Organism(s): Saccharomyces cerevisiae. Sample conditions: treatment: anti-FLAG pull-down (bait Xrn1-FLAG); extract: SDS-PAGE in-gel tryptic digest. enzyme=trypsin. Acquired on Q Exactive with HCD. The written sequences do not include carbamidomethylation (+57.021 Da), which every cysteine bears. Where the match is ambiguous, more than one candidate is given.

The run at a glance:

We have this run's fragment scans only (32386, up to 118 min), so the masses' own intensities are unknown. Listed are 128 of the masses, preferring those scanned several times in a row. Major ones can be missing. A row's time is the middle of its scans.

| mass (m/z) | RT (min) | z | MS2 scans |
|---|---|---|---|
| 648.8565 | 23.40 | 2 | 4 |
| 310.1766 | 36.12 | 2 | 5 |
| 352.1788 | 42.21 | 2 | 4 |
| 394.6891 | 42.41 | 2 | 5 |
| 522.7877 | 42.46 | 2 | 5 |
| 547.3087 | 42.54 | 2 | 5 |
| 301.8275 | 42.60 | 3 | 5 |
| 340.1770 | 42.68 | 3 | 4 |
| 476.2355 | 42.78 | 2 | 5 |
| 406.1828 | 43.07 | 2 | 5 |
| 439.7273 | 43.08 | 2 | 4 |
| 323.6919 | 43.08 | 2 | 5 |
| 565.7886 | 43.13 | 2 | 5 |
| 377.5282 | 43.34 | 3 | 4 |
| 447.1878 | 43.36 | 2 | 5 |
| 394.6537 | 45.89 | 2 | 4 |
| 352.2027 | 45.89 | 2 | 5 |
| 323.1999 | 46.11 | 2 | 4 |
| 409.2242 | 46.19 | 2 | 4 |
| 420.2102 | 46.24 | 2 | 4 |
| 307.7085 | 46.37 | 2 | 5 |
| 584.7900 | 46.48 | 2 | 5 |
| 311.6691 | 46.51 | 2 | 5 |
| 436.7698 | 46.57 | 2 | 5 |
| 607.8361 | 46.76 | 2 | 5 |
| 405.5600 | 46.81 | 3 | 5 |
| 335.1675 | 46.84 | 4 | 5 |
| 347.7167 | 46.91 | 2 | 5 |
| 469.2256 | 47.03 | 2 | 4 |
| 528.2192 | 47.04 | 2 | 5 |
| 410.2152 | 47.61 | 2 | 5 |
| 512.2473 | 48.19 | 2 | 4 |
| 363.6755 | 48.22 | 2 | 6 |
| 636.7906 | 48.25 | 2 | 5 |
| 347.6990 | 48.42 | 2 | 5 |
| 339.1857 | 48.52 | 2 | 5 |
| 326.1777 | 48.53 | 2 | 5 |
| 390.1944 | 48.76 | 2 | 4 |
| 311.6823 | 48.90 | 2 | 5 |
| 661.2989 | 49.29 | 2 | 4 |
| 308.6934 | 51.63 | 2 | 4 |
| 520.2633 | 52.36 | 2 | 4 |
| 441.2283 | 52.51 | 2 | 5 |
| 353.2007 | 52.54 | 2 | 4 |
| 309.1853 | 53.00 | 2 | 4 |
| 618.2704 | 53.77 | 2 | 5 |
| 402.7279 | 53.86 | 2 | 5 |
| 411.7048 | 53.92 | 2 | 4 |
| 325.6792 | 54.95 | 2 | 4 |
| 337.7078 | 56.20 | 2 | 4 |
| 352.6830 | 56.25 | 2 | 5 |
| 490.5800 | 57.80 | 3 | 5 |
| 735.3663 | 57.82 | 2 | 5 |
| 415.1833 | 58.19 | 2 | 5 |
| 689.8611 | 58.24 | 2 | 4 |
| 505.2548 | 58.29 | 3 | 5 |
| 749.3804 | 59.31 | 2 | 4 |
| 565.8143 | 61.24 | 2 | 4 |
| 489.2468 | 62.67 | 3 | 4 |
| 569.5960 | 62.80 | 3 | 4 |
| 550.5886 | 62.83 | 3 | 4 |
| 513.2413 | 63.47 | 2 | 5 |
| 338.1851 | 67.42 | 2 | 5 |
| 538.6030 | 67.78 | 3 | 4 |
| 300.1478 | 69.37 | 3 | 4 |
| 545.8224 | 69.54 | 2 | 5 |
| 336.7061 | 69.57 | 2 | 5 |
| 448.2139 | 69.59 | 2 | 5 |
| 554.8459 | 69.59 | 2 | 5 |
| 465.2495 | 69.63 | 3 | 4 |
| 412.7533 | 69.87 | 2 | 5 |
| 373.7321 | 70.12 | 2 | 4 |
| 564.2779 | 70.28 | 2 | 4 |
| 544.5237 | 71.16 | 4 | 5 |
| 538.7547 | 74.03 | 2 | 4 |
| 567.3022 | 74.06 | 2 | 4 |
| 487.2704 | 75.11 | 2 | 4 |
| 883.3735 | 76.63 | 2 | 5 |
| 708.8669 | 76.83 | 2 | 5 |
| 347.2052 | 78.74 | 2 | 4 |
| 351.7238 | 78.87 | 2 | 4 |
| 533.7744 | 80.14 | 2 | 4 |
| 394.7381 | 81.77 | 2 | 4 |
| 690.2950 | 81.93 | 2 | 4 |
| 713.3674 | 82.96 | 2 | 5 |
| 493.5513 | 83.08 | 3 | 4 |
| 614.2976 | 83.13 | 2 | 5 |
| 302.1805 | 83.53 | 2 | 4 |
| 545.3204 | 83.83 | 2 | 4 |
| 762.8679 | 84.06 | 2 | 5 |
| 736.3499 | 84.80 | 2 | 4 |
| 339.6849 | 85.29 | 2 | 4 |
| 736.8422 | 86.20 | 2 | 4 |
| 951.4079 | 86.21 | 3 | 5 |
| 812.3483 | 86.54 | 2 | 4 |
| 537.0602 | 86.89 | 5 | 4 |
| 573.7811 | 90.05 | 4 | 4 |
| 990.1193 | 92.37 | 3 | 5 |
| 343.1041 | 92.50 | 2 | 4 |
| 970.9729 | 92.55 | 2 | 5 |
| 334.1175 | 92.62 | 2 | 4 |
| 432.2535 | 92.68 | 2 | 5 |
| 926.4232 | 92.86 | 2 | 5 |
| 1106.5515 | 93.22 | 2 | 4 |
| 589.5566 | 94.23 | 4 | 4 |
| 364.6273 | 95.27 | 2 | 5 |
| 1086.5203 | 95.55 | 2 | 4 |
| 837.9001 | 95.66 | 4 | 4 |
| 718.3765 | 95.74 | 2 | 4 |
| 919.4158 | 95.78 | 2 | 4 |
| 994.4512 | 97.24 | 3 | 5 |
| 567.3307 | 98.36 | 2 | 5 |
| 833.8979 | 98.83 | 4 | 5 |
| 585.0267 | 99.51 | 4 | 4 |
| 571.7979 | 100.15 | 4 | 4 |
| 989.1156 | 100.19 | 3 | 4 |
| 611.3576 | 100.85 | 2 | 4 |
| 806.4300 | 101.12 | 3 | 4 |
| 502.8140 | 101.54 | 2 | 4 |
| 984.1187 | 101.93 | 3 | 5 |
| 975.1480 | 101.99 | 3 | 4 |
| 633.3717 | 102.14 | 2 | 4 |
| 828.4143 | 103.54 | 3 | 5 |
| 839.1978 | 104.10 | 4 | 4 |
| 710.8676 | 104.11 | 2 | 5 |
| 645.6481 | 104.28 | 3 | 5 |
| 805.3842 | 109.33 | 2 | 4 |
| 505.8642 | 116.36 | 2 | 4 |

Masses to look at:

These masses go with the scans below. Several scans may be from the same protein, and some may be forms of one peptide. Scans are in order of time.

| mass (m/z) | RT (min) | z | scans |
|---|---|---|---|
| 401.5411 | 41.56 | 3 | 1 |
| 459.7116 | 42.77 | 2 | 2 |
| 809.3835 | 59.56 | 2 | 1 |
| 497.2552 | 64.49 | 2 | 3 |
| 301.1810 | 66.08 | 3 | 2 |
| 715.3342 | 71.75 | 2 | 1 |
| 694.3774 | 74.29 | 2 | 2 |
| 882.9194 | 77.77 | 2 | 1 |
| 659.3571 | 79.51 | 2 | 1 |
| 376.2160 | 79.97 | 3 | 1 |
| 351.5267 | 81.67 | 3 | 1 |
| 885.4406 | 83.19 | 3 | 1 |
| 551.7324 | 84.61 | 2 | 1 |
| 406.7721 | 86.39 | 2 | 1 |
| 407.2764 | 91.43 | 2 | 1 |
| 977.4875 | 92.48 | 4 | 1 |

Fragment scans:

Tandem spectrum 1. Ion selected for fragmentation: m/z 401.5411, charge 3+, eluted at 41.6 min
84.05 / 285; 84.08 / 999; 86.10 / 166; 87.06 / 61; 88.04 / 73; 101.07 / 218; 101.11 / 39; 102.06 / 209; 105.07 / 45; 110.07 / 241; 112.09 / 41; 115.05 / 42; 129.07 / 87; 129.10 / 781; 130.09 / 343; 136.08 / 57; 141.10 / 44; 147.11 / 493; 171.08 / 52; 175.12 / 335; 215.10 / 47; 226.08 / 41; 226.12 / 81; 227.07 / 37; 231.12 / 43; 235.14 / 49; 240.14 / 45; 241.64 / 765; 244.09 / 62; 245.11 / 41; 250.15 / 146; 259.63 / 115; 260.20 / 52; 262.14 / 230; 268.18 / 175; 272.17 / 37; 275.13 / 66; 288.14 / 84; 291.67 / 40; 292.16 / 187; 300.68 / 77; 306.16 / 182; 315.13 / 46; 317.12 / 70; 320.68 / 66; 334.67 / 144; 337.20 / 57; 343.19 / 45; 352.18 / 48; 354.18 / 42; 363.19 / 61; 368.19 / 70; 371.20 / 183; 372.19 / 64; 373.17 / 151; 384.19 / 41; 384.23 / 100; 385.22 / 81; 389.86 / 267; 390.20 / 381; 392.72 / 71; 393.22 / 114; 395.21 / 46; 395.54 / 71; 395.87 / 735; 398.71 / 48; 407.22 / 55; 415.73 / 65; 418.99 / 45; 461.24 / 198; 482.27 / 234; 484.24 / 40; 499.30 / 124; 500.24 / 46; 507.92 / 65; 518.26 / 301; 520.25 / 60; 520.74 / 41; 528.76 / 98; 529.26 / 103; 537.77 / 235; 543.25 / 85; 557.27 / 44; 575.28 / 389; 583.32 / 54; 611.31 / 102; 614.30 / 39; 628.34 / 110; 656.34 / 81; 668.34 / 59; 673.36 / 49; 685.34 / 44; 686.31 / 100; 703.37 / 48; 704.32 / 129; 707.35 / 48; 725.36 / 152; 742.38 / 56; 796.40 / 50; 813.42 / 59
Call: KRVDEGGAQDK
Conf.: high
Matched peaks: 147.11: y1 | 262.14: y2 | 390.20: y3 | 461.24: y4 | 231.12: y4(2+) | 518.26: y5 | 259.63: y5(2+) | 575.28: y6 | 288.14: y6(2+) | 704.32: y7 | 537.77: y10(2+) | 499.30: b4 | 250.15: b4(2+) | 628.34: b5 | 343.19: b6(2+) | 742.38: b7 | 813.42: b8 | 407.22: b8(2+) | 528.76: b10(2+) | 129.10: y1-H2O | 130.09: y1-NH3 | 245.11: y2-NH3 | 372.19: y3-H2O | 373.17: y3-NH3 | 500.24: y5-H2O | 557.27: y6-H2O | 686.31: y7-H2O | 529.26: y10-NH3(2+) | 268.18: b2-NH3 | 482.27: b4-NH3 | 241.64: b4-NH3(2+) | 611.31: b5-NH3 | 306.16: b5-NH3(2+) | 668.34: b6-NH3 | 334.67: b6-NH3(2+) | 725.36: b7-NH3 | 363.19: b7-NH3(2+) | 796.40: b8-NH3 | 398.71: b8-NH3(2+) | 520.25: b10-NH3(2+) | 101.11: a1 | 395.54: p-H2O(3+) | 395.87: p-NH3(3+) | 87.06: GG-CO internal | 115.05: GG internal | 129.07: GA internal | 215.10: VD internal | 244.09: QD internal | 315.13: AQD internal | 371.20: RVD internal | 84.05: E-H2O immonium | 84.08: K-NH3 immonium | 88.04: D immonium | 101.07: Q immonium | 102.06: E immonium | 112.09: R-NH3 immonium

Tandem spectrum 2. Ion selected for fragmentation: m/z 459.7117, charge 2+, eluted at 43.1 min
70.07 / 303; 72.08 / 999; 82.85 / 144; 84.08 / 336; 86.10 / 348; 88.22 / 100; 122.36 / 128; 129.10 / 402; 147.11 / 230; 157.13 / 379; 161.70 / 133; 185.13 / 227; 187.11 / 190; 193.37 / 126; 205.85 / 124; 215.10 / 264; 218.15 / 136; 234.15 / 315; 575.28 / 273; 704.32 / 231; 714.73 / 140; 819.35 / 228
Relative to scan 1, the neutral mass is about 284.19 Da lighter. Shared peaks include scan 1's y1, y6 and y7. Shifted by that mass: that scan's b4 to 215.10 (b2 here).
Call: VDEGGAQDK
Conf.: high
Matched peaks: 147.11: y1 | 575.28: y6 | 704.32: y7 | 819.35: y8 | 215.10: b2 | 129.10: y1-H2O | 187.11: a2 | 72.08: V immonium | 84.08: K-NH3 immonium

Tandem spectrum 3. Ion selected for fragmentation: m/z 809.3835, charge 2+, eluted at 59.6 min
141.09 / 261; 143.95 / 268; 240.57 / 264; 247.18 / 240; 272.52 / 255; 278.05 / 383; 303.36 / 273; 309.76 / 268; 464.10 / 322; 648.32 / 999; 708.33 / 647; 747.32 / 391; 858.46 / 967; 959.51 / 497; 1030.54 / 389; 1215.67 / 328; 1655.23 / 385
Call: NTNEEATPIPSSETK
Conf.: fairly high
Matched peaks: 648.32: y6 | 858.46: y8 | 959.51: y9 | 1030.54: y10

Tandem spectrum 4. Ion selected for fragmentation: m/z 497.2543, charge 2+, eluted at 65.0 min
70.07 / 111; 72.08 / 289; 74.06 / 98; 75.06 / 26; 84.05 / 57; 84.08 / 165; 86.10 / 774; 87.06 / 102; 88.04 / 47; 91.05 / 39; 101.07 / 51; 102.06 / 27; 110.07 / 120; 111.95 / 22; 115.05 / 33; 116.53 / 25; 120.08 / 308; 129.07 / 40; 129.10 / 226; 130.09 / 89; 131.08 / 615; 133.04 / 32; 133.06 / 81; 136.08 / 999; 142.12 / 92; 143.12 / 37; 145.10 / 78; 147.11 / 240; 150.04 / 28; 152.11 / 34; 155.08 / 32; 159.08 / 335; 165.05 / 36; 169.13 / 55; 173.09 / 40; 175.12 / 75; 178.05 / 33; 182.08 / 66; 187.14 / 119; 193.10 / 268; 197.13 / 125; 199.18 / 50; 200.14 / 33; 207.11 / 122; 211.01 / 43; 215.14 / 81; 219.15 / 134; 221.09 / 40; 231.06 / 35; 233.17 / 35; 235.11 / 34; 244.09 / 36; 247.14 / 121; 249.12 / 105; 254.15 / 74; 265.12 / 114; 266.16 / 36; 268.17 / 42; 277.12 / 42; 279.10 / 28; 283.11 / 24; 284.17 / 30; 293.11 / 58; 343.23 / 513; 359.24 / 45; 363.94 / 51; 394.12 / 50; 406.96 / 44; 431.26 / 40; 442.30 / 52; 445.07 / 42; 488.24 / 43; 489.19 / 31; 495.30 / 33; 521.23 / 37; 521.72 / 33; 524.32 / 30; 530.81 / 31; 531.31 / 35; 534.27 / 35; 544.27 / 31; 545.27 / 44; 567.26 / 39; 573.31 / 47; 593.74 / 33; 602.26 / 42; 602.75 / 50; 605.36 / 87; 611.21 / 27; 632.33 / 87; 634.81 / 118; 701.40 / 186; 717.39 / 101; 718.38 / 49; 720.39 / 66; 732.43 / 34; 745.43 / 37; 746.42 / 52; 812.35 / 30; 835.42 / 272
Call: SADDYVPVK
Conf.: fairly high
Matched peaks: 147.11: y1 | 343.23: y3 | 442.30: y4 | 605.36: y5 | 720.39: y6 | 835.42: y7 | 159.08: b2 | 129.10: y1-H2O | 130.09: y1-NH3 | 131.08: a2 | 488.24: p-H2O(2+) | 394.12: DDY internal | 70.07: P immonium | 72.08: V immonium | 84.08: K-NH3 immonium | 88.04: D immonium | 136.08: Y immonium

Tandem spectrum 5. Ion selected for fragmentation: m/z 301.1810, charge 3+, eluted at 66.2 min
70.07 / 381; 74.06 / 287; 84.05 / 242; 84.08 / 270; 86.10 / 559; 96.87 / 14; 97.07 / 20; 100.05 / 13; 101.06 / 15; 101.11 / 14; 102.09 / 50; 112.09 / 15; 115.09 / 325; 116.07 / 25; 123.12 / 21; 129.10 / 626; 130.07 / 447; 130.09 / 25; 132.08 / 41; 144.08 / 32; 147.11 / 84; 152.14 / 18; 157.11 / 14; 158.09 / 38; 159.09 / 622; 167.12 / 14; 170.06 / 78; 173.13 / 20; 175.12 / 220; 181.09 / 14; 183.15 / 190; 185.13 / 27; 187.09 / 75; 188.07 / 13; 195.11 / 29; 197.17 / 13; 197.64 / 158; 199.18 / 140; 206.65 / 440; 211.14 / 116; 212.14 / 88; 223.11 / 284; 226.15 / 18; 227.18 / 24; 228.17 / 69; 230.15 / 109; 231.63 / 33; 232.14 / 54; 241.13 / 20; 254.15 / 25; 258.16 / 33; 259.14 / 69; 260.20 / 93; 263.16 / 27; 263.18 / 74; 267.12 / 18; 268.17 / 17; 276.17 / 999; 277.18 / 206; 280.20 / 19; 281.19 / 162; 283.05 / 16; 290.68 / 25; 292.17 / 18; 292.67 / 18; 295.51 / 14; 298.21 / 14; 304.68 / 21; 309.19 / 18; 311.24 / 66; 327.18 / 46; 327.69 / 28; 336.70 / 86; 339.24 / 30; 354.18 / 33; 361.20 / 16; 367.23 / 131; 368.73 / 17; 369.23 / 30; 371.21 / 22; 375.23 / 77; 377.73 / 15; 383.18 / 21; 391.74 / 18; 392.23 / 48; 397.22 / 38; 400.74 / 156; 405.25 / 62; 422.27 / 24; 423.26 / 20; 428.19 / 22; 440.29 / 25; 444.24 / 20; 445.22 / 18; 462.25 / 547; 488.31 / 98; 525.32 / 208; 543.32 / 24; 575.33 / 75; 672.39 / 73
Call: TKPLWTR
Conf.: high
Matched peaks: 175.12: y1 | 276.17: y2 | 462.25: y3 | 231.63: y3(2+) | 575.33: y4 | 672.39: y5 | 336.70: y5(2+) | 400.74: y6(2+) | 230.15: b2 | 440.29: b4 | 157.11: y1-H2O | 158.09: y1-NH3 | 258.16: y2-H2O | 259.14: y2-NH3 | 444.24: y3-H2O | 445.22: y3-NH3 | 223.11: y3-NH3(2+) | 327.69: y5-H2O(2+) | 391.74: y6-H2O(2+) | 392.23: y6-NH3(2+) | 212.14: b2-H2O | 309.19: b3-H2O | 422.27: b4-H2O | 423.26: b4-NH3 | 304.68: b5-H2O(2+) | 74.06: a1 | 183.15: PL-CO internal | 211.14: PL internal | 226.15: KP internal | 339.24: KPL internal | 397.22: PLW internal | 525.32: KPLW internal | 70.07: P immonium | 84.08: K-NH3 immonium | 86.10: L/I immonium | 101.11: K immonium | 112.09: R-NH3 immonium | 159.09: W immonium

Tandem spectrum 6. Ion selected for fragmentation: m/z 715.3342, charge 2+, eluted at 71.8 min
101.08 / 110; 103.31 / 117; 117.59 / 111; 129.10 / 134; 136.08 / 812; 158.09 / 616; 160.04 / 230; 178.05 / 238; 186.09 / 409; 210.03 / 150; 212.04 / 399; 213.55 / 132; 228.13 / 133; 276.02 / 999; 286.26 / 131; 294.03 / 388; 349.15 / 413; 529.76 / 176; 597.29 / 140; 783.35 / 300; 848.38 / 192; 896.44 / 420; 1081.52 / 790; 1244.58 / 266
Call: NAYGQLDASEAYK
Conf.: fairly high
Matched peaks: 597.29: y5 | 783.35: y7 | 896.44: y8 | 1081.52: y10 | 1244.58: y11 | 186.09: b2 | 349.15: b3 | 129.10: y1-H2O | 158.09: a2 | 136.08: Y immonium

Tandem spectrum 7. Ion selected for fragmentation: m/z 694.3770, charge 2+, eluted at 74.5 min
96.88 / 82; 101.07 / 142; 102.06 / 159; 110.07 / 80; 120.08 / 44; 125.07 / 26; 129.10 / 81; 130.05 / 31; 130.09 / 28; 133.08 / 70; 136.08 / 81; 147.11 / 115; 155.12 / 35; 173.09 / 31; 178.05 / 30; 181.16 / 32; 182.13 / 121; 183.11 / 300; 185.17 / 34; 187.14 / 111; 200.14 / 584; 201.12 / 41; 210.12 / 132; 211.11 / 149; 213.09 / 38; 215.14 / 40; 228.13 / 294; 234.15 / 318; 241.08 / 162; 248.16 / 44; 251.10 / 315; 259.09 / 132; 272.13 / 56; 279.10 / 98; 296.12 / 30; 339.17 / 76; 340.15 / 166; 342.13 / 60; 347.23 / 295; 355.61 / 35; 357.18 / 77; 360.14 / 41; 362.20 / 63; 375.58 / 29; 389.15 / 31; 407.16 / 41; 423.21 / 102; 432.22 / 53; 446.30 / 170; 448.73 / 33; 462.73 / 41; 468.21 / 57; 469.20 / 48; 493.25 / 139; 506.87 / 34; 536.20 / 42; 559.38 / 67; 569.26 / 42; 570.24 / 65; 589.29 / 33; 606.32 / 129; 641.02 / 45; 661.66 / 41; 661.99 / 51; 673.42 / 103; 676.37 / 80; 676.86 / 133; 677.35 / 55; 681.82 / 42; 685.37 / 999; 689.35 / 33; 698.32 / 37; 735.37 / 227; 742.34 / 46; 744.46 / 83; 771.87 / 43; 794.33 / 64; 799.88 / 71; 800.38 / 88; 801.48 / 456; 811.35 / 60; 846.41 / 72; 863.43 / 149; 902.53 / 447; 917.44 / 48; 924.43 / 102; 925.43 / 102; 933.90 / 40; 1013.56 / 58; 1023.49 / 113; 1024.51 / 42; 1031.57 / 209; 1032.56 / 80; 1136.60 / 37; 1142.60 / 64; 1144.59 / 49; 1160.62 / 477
Call: QVEETGANIVLSK
Conf.: high
Matched peaks: 147.11: y1 | 234.15: y2 | 347.23: y3 | 446.30: y4 | 559.38: y5 | 673.42: y6 | 744.46: y7 | 801.48: y8 | 902.53: y9 | 1031.57: y10 | 1160.62: y11 | 228.13: b2 | 357.18: b3 | 129.10: y1-H2O | 130.09: y1-NH3 | 1013.56: y10-H2O | 1142.60: y11-H2O | 210.12: b2-H2O | 211.11: b2-NH3 | 339.17: b3-H2O | 340.15: b3-NH3 | 468.21: b4-H2O | 469.20: b4-NH3 | 569.26: b5-H2O | 570.24: b5-NH3 | 811.35: b8-H2O | 925.43: b9-NH3 | 1136.60: b11-H2O | 101.07: a1 | 200.14: a2 | 685.37: p-H2O(2+) | 183.11: LS-H2O internal | 201.12: LS internal | 241.08: EE-H2O internal | 259.09: EE internal | 342.13: EET-H2O internal | 360.14: EET internal | 102.06: E immonium

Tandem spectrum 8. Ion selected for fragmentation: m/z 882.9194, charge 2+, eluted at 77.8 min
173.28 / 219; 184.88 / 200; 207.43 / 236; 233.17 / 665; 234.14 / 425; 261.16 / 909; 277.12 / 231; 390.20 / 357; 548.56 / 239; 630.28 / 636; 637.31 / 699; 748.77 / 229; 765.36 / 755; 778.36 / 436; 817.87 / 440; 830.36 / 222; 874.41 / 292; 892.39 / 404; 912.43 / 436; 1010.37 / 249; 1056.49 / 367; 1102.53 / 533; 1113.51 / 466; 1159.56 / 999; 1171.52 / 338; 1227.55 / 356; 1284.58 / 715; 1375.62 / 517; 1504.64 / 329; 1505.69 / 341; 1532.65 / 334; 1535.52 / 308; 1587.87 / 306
Call: IFETDGPLNSDENVSK
Conf.: fairly high
Matched peaks: 234.14: y2 | 778.36: y7 | 892.39: y8 | 1102.53: y10 | 1159.56: y11 | 1375.62: y13 | 261.16: b2 | 390.20: b3 | 1056.49: b10-H2O | 1171.52: b11-H2O | 233.17: a2 | 874.41: p-NH3(2+) | 277.12: FE internal
Looks chimeric with: FSSCGGGGGSFGAGGGFGSR, 2+, precursor 883.38. Ions: 637.31: y7 | 765.36: y9 | 912.43: y10 | 1113.51: y13 | 1227.55: y15 | 1284.58: y16

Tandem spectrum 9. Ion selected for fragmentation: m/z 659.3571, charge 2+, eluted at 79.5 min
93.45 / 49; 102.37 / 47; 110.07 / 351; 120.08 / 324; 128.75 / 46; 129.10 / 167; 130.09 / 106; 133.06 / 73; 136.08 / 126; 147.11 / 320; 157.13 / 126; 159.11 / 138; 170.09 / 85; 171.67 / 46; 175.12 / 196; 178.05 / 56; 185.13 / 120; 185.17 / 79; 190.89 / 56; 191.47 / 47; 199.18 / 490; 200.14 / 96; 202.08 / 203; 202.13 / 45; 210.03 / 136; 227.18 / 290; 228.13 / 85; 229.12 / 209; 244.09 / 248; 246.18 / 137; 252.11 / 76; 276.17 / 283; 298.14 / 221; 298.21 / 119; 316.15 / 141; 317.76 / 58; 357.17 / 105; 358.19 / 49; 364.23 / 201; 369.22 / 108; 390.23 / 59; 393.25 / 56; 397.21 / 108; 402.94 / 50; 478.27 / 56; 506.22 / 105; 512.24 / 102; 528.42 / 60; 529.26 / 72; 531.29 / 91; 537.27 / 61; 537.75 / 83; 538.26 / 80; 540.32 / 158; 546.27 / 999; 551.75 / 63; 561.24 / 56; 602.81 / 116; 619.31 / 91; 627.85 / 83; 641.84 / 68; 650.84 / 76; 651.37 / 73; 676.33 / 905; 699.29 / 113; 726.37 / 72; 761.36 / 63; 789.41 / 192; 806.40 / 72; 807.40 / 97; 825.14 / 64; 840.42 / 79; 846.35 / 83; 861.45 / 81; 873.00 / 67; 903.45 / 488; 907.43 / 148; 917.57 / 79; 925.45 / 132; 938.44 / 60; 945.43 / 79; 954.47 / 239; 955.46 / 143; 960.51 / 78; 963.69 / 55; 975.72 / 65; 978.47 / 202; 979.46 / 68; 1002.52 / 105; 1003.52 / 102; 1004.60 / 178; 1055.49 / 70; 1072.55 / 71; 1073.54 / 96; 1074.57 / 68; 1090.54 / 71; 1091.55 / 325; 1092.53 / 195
Call: LIHNNADFFVK
Conf.: fairly high
Matched peaks: 147.11: y1 | 246.18: y2 | 393.25: y3 | 540.32: y4 | 726.37: y6 | 840.42: y7 | 954.47: y8 | 546.27: y9(2+) | 602.81: y10(2+) | 227.18: b2 | 364.23: b3 | 478.27: b4 | 925.45: b8 | 129.10: y1-H2O | 130.09: y1-NH3 | 537.27: y9-H2O(2+) | 537.75: y9-NH3(2+) | 761.36: b7-NH3 | 907.43: b8-H2O | 1055.49: b9-NH3 | 199.18: a2 | 650.84: p-NH3(2+) | 110.07: H immonium | 120.08: F immonium

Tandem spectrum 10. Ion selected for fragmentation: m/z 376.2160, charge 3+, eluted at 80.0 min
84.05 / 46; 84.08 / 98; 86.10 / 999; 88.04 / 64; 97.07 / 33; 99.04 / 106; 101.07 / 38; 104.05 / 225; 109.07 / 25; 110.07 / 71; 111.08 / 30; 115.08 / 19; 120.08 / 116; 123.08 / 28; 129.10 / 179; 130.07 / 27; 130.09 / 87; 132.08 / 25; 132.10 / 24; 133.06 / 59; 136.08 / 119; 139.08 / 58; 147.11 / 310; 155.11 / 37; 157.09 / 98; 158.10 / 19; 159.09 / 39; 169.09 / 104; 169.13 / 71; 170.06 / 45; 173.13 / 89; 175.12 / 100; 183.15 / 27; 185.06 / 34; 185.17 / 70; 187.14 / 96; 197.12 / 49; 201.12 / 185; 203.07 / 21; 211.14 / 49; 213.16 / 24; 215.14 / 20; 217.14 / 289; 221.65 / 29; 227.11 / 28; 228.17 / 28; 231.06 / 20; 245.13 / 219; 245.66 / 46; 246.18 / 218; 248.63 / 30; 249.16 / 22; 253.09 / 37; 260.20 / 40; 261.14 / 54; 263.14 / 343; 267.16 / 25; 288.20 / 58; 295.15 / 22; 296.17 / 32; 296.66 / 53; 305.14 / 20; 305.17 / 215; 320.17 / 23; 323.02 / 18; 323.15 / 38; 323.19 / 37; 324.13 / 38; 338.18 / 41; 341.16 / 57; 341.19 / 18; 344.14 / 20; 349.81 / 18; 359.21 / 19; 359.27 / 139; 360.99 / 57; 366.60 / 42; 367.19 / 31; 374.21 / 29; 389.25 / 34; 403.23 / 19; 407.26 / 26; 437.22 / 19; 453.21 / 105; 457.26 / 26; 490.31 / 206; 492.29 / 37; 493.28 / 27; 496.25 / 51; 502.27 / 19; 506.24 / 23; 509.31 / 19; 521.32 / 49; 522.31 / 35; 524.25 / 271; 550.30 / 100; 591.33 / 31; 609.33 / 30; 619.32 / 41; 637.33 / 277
Call: SLHDAIMIVK
Conf.: high
Matched peaks: 147.11: y1 | 246.18: y2 | 359.27: y3 | 490.31: y4 | 245.66: y4(2+) | 201.12: b2 | 338.18: b3 | 453.21: b4 | 227.11: b4(2+) | 524.25: b5 | 637.33: b6 | 129.10: y1-H2O | 130.09: y1-NH3 | 228.17: y2-H2O | 320.17: b3-H2O | 506.24: b5-H2O | 619.32: b6-H2O | 173.13: a2 | 496.25: a5 | 185.17: IV-CO internal | 213.16: IV internal | 217.14: IM-CO internal | 245.13: IM internal | 253.09: HD internal | 324.13: HDA internal | 437.22: LHDA internal | 84.08: K-NH3 immonium | 86.10: L/I immonium | 88.04: D immonium | 104.05: M immonium | 110.07: H immonium

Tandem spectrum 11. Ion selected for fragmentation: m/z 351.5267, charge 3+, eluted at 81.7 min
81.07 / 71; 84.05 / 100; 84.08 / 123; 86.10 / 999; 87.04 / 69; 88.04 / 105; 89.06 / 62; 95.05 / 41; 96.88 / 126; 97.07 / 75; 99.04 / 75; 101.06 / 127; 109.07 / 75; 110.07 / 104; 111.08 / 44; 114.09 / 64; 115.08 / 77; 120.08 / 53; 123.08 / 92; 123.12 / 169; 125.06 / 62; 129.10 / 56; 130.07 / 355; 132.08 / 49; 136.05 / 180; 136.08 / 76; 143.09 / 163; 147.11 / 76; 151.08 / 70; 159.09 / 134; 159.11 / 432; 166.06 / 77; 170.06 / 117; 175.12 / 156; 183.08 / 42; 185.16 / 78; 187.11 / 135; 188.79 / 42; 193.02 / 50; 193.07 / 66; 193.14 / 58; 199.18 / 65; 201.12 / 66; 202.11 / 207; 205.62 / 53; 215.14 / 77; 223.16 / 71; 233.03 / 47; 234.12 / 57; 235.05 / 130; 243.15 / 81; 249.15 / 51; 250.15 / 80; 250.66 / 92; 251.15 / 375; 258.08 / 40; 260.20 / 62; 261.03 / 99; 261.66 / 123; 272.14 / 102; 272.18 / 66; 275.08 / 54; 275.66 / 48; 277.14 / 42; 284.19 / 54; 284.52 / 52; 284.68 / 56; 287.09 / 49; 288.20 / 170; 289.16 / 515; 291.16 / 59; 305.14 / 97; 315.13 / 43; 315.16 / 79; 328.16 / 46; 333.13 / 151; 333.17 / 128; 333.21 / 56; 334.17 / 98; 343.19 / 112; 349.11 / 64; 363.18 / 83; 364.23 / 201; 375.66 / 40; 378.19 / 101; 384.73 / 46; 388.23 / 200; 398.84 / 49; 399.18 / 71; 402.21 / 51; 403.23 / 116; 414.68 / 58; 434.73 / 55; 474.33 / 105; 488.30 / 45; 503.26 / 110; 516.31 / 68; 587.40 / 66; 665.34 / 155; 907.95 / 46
Call: IHLWDVNR
Conf.: high
Matched peaks: 175.12: y1 | 289.16: y2 | 388.23: y3 | 503.26: y4 | 251.15: b2 | 364.23: b3 | 275.66: b4(2+) | 665.34: b5 | 333.17: b5(2+) | 272.14: y2-NH3 | 223.16: a2 | 86.10: L/I immonium | 88.04: D immonium | 110.07: H immonium | 159.09: W immonium

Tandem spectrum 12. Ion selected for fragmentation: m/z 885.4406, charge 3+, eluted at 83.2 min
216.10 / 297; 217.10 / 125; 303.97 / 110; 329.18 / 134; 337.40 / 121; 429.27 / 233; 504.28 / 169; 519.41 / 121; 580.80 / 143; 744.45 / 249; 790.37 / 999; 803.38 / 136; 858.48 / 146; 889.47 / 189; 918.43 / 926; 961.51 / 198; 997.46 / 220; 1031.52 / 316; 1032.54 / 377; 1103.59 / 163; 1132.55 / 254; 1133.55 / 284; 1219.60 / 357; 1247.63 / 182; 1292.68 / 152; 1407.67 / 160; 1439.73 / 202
Call: LRDFVINTNSSSTSTLQGNDSLER
Conf.: fairly high
Matched peaks: 504.28: y4 | 790.37: y7 | 918.43: y8 | 1031.52: y9 | 1219.60: y11 | 1407.67: y13 | 744.45: b6 | 858.48: b7 | 580.80: b10(2+) | 1247.63: b11 | 216.10: NT internal | 329.18: INT internal

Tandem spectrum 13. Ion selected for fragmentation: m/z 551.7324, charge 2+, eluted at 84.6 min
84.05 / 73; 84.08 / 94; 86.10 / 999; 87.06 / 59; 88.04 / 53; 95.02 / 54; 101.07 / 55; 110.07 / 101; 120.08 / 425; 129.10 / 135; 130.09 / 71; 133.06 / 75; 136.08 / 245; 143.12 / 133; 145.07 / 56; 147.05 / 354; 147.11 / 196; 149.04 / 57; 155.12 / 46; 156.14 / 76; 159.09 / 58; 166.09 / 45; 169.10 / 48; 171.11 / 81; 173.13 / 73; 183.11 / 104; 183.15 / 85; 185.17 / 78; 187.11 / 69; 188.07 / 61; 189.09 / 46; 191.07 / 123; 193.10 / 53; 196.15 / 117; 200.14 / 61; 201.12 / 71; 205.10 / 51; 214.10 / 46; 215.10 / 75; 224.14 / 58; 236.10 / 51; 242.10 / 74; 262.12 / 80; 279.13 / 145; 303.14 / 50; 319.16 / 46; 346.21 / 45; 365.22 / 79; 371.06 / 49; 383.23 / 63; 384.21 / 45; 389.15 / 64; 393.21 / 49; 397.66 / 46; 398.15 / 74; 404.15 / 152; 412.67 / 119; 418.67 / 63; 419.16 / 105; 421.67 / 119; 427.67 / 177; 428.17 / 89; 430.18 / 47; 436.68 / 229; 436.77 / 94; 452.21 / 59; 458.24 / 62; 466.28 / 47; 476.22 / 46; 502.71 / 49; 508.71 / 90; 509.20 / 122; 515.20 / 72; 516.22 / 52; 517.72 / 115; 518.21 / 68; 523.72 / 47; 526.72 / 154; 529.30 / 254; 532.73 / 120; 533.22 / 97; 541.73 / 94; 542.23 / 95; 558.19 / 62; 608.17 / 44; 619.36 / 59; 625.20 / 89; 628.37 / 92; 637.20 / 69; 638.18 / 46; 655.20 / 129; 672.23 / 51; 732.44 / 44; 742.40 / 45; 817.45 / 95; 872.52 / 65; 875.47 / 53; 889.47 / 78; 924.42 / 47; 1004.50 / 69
Call: unassigned

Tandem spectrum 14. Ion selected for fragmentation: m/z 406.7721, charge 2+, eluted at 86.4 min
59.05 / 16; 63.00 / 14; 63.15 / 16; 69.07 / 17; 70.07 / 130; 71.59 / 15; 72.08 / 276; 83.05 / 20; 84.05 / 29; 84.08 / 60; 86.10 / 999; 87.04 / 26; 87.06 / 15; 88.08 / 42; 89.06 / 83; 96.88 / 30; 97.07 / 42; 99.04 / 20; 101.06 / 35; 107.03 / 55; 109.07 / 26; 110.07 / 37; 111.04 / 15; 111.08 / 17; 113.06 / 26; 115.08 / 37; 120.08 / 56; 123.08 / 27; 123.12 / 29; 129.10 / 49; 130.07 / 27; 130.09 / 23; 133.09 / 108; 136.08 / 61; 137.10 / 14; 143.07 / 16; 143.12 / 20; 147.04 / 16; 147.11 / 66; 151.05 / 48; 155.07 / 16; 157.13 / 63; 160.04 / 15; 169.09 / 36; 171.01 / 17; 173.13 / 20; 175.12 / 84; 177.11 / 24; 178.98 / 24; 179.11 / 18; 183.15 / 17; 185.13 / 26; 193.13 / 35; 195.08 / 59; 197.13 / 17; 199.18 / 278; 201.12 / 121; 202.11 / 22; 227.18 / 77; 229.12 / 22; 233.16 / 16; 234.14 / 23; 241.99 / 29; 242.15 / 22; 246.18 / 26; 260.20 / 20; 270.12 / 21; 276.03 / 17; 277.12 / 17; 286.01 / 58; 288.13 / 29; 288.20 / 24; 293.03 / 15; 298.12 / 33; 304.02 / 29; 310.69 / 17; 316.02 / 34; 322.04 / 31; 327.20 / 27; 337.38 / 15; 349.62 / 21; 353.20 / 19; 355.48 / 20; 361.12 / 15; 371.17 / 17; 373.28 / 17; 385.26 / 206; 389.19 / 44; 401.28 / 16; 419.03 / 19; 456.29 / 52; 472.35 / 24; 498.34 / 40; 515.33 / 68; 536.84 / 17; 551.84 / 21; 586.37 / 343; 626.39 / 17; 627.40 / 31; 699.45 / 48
Call: LLANLIR
Conf.: high
Matched peaks: 175.12: y1 | 288.20: y2 | 401.28: y3 | 515.33: y4 | 586.37: y5 | 699.45: y6 | 227.18: b2 | 199.18: a2 | 86.10: L/I immonium | 87.06: N immonium

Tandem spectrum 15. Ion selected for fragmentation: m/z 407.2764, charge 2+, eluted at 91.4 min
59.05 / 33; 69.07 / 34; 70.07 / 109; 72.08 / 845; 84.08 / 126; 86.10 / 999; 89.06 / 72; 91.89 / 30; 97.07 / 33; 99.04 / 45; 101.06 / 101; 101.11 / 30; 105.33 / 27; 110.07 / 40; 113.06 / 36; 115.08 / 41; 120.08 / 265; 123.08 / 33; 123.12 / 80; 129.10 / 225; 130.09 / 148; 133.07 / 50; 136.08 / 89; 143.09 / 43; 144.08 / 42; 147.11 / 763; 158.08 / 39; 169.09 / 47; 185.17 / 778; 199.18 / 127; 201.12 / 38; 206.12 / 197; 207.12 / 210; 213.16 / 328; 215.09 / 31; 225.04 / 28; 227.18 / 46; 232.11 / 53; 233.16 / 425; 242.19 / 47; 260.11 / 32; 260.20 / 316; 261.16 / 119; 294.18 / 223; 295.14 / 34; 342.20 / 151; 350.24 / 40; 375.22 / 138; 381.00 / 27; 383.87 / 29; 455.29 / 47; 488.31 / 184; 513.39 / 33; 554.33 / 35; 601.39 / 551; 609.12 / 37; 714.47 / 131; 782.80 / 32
Call: VLILDIK
Conf.: high
Matched peaks: 147.11: y1 | 260.20: y2 | 375.22: y3 | 488.31: y4 | 601.39: y5 | 714.47: y6 | 213.16: b2 | 129.10: y1-H2O | 130.09: y1-NH3 | 242.19: y2-H2O | 185.17: a2 | 199.18: LI-CO internal | 227.18: LI internal | 342.20: ILD internal | 455.29: LILD internal | 72.08: V immonium | 84.08: K-NH3 immonium | 86.10: L/I immonium | 101.11: K immonium

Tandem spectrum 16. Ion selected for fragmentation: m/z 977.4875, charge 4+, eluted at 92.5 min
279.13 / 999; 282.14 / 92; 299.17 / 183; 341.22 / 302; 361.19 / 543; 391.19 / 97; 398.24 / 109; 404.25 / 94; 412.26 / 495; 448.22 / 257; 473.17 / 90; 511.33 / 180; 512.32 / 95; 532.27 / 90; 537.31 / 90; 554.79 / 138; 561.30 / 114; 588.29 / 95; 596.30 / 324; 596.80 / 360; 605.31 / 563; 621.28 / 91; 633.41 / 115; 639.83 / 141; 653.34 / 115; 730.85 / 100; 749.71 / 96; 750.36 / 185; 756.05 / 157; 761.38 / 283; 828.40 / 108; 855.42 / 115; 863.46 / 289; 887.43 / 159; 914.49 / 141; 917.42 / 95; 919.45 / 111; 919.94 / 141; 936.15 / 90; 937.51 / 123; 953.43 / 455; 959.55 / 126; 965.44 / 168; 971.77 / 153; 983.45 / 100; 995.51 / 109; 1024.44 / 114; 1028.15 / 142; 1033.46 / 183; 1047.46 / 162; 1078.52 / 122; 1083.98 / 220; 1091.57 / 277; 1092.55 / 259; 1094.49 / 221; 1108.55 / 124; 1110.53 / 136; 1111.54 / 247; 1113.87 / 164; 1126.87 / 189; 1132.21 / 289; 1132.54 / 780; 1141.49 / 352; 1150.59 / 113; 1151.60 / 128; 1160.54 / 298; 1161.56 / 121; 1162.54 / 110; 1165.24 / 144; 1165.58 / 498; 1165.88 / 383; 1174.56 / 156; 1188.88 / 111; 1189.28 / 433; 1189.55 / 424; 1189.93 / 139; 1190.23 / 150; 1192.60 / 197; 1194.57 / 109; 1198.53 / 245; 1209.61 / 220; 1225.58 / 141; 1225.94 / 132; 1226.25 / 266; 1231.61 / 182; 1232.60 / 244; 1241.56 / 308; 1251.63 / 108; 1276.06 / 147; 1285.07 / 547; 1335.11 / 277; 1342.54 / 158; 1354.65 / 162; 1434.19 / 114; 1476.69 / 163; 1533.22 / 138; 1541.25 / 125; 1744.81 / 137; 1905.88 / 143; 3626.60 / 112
Call: VIQAVGGSIQSTTSDIKPEHLGTCALFEEM(ox)QIGSER picked at isotope +2
Conf.: fairly high
Matched peaks: 391.19: y3 | 448.22: y4 | 561.30: y5 | 965.44: y8 | 1094.49: y9 | 1241.56: y10 | 621.28: y10(2+) | 1174.56: y20(2+) | 1476.69: y26(2+) | 1132.21: y31(3+) | 1165.24: y32(3+) | 1231.61: y34(3+) | 341.22: b3 | 412.26: b4 | 511.33: b5 | 919.94: y16-H2O(2+) | 1151.60: b23-H2O(2+) | 1132.54: y31(3+)+i | 1165.58: y32(3+)+i

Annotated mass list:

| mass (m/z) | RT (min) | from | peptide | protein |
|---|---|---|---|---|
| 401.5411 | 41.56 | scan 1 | KRVDEGGAQDK | HSC82 (or a close relative) |
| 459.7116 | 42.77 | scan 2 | VDEGGAQDK | HSC82 (or a close relative) |
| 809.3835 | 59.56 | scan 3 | NTNEEATPIPSSETK | RRP6 |
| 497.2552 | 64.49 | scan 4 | SADDYVPVK | SOF1 |
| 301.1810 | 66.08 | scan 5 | TKPLWTR | HSC82 (or a close relative) |
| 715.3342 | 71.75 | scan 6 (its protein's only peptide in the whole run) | NAYGQLDASEAYK | YHL017W (rests on one peptide) |
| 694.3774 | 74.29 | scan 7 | QVEETGANIVLSK | CCT7 |
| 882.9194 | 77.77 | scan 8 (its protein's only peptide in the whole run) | IFETDGPLNSDENVSK | EAR1 (rests on one peptide) |
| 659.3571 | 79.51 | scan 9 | LIHNNADFFVK | CCT7 |
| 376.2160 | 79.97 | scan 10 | SLHDAIMIVK | CCT7 |
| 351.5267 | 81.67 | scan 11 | IHLWDVNR | SOF1 |
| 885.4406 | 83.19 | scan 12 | LRDFVINTNSSSTSTLQGNDSLER | SLY1 |
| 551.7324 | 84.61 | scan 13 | unknown | - |
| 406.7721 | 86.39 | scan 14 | LLANLIR | RRP6 |
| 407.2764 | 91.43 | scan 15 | VLILDIK | SLY1 |
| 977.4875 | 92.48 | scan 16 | VIQAVGGSIQSTTSDIKPEHLGTCALFEEM(ox)QIGSER picked at isotope +2 | CCT7 |

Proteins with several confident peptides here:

- Scans 1, 2 and 5: 3 peptides of ATP-dependent molecular chaperone HSC82 (HSC82, P15108). These scans cover residues 269-275 and 623-633 of its 705 residues. Each could also come from a close relative.
- Scans 3 and 14: 2 peptides of Exosome complex exonuclease RRP6 (RRP6, Q12149). These scans cover residues 500-506 and 514-528 of its 733 residues.
- Scans 4 and 11: 2 peptides of Protein SOF1 (SOF1, P33750). These scans cover residues 9-17 and 201-208 of its 489 residues.
- Scans 7, 9, 10 and 16: 4 peptides of T-complex protein 1 subunit eta (CCT7, P42943). These scans cover residues 170-180, 284-296, 326-361 and 392-401 of its 550 residues.
- Scans 12 and 15: 2 peptides of Protein SLY1 (SLY1, P22213). These scans cover residues 55-61 and 235-258 of its 666 residues.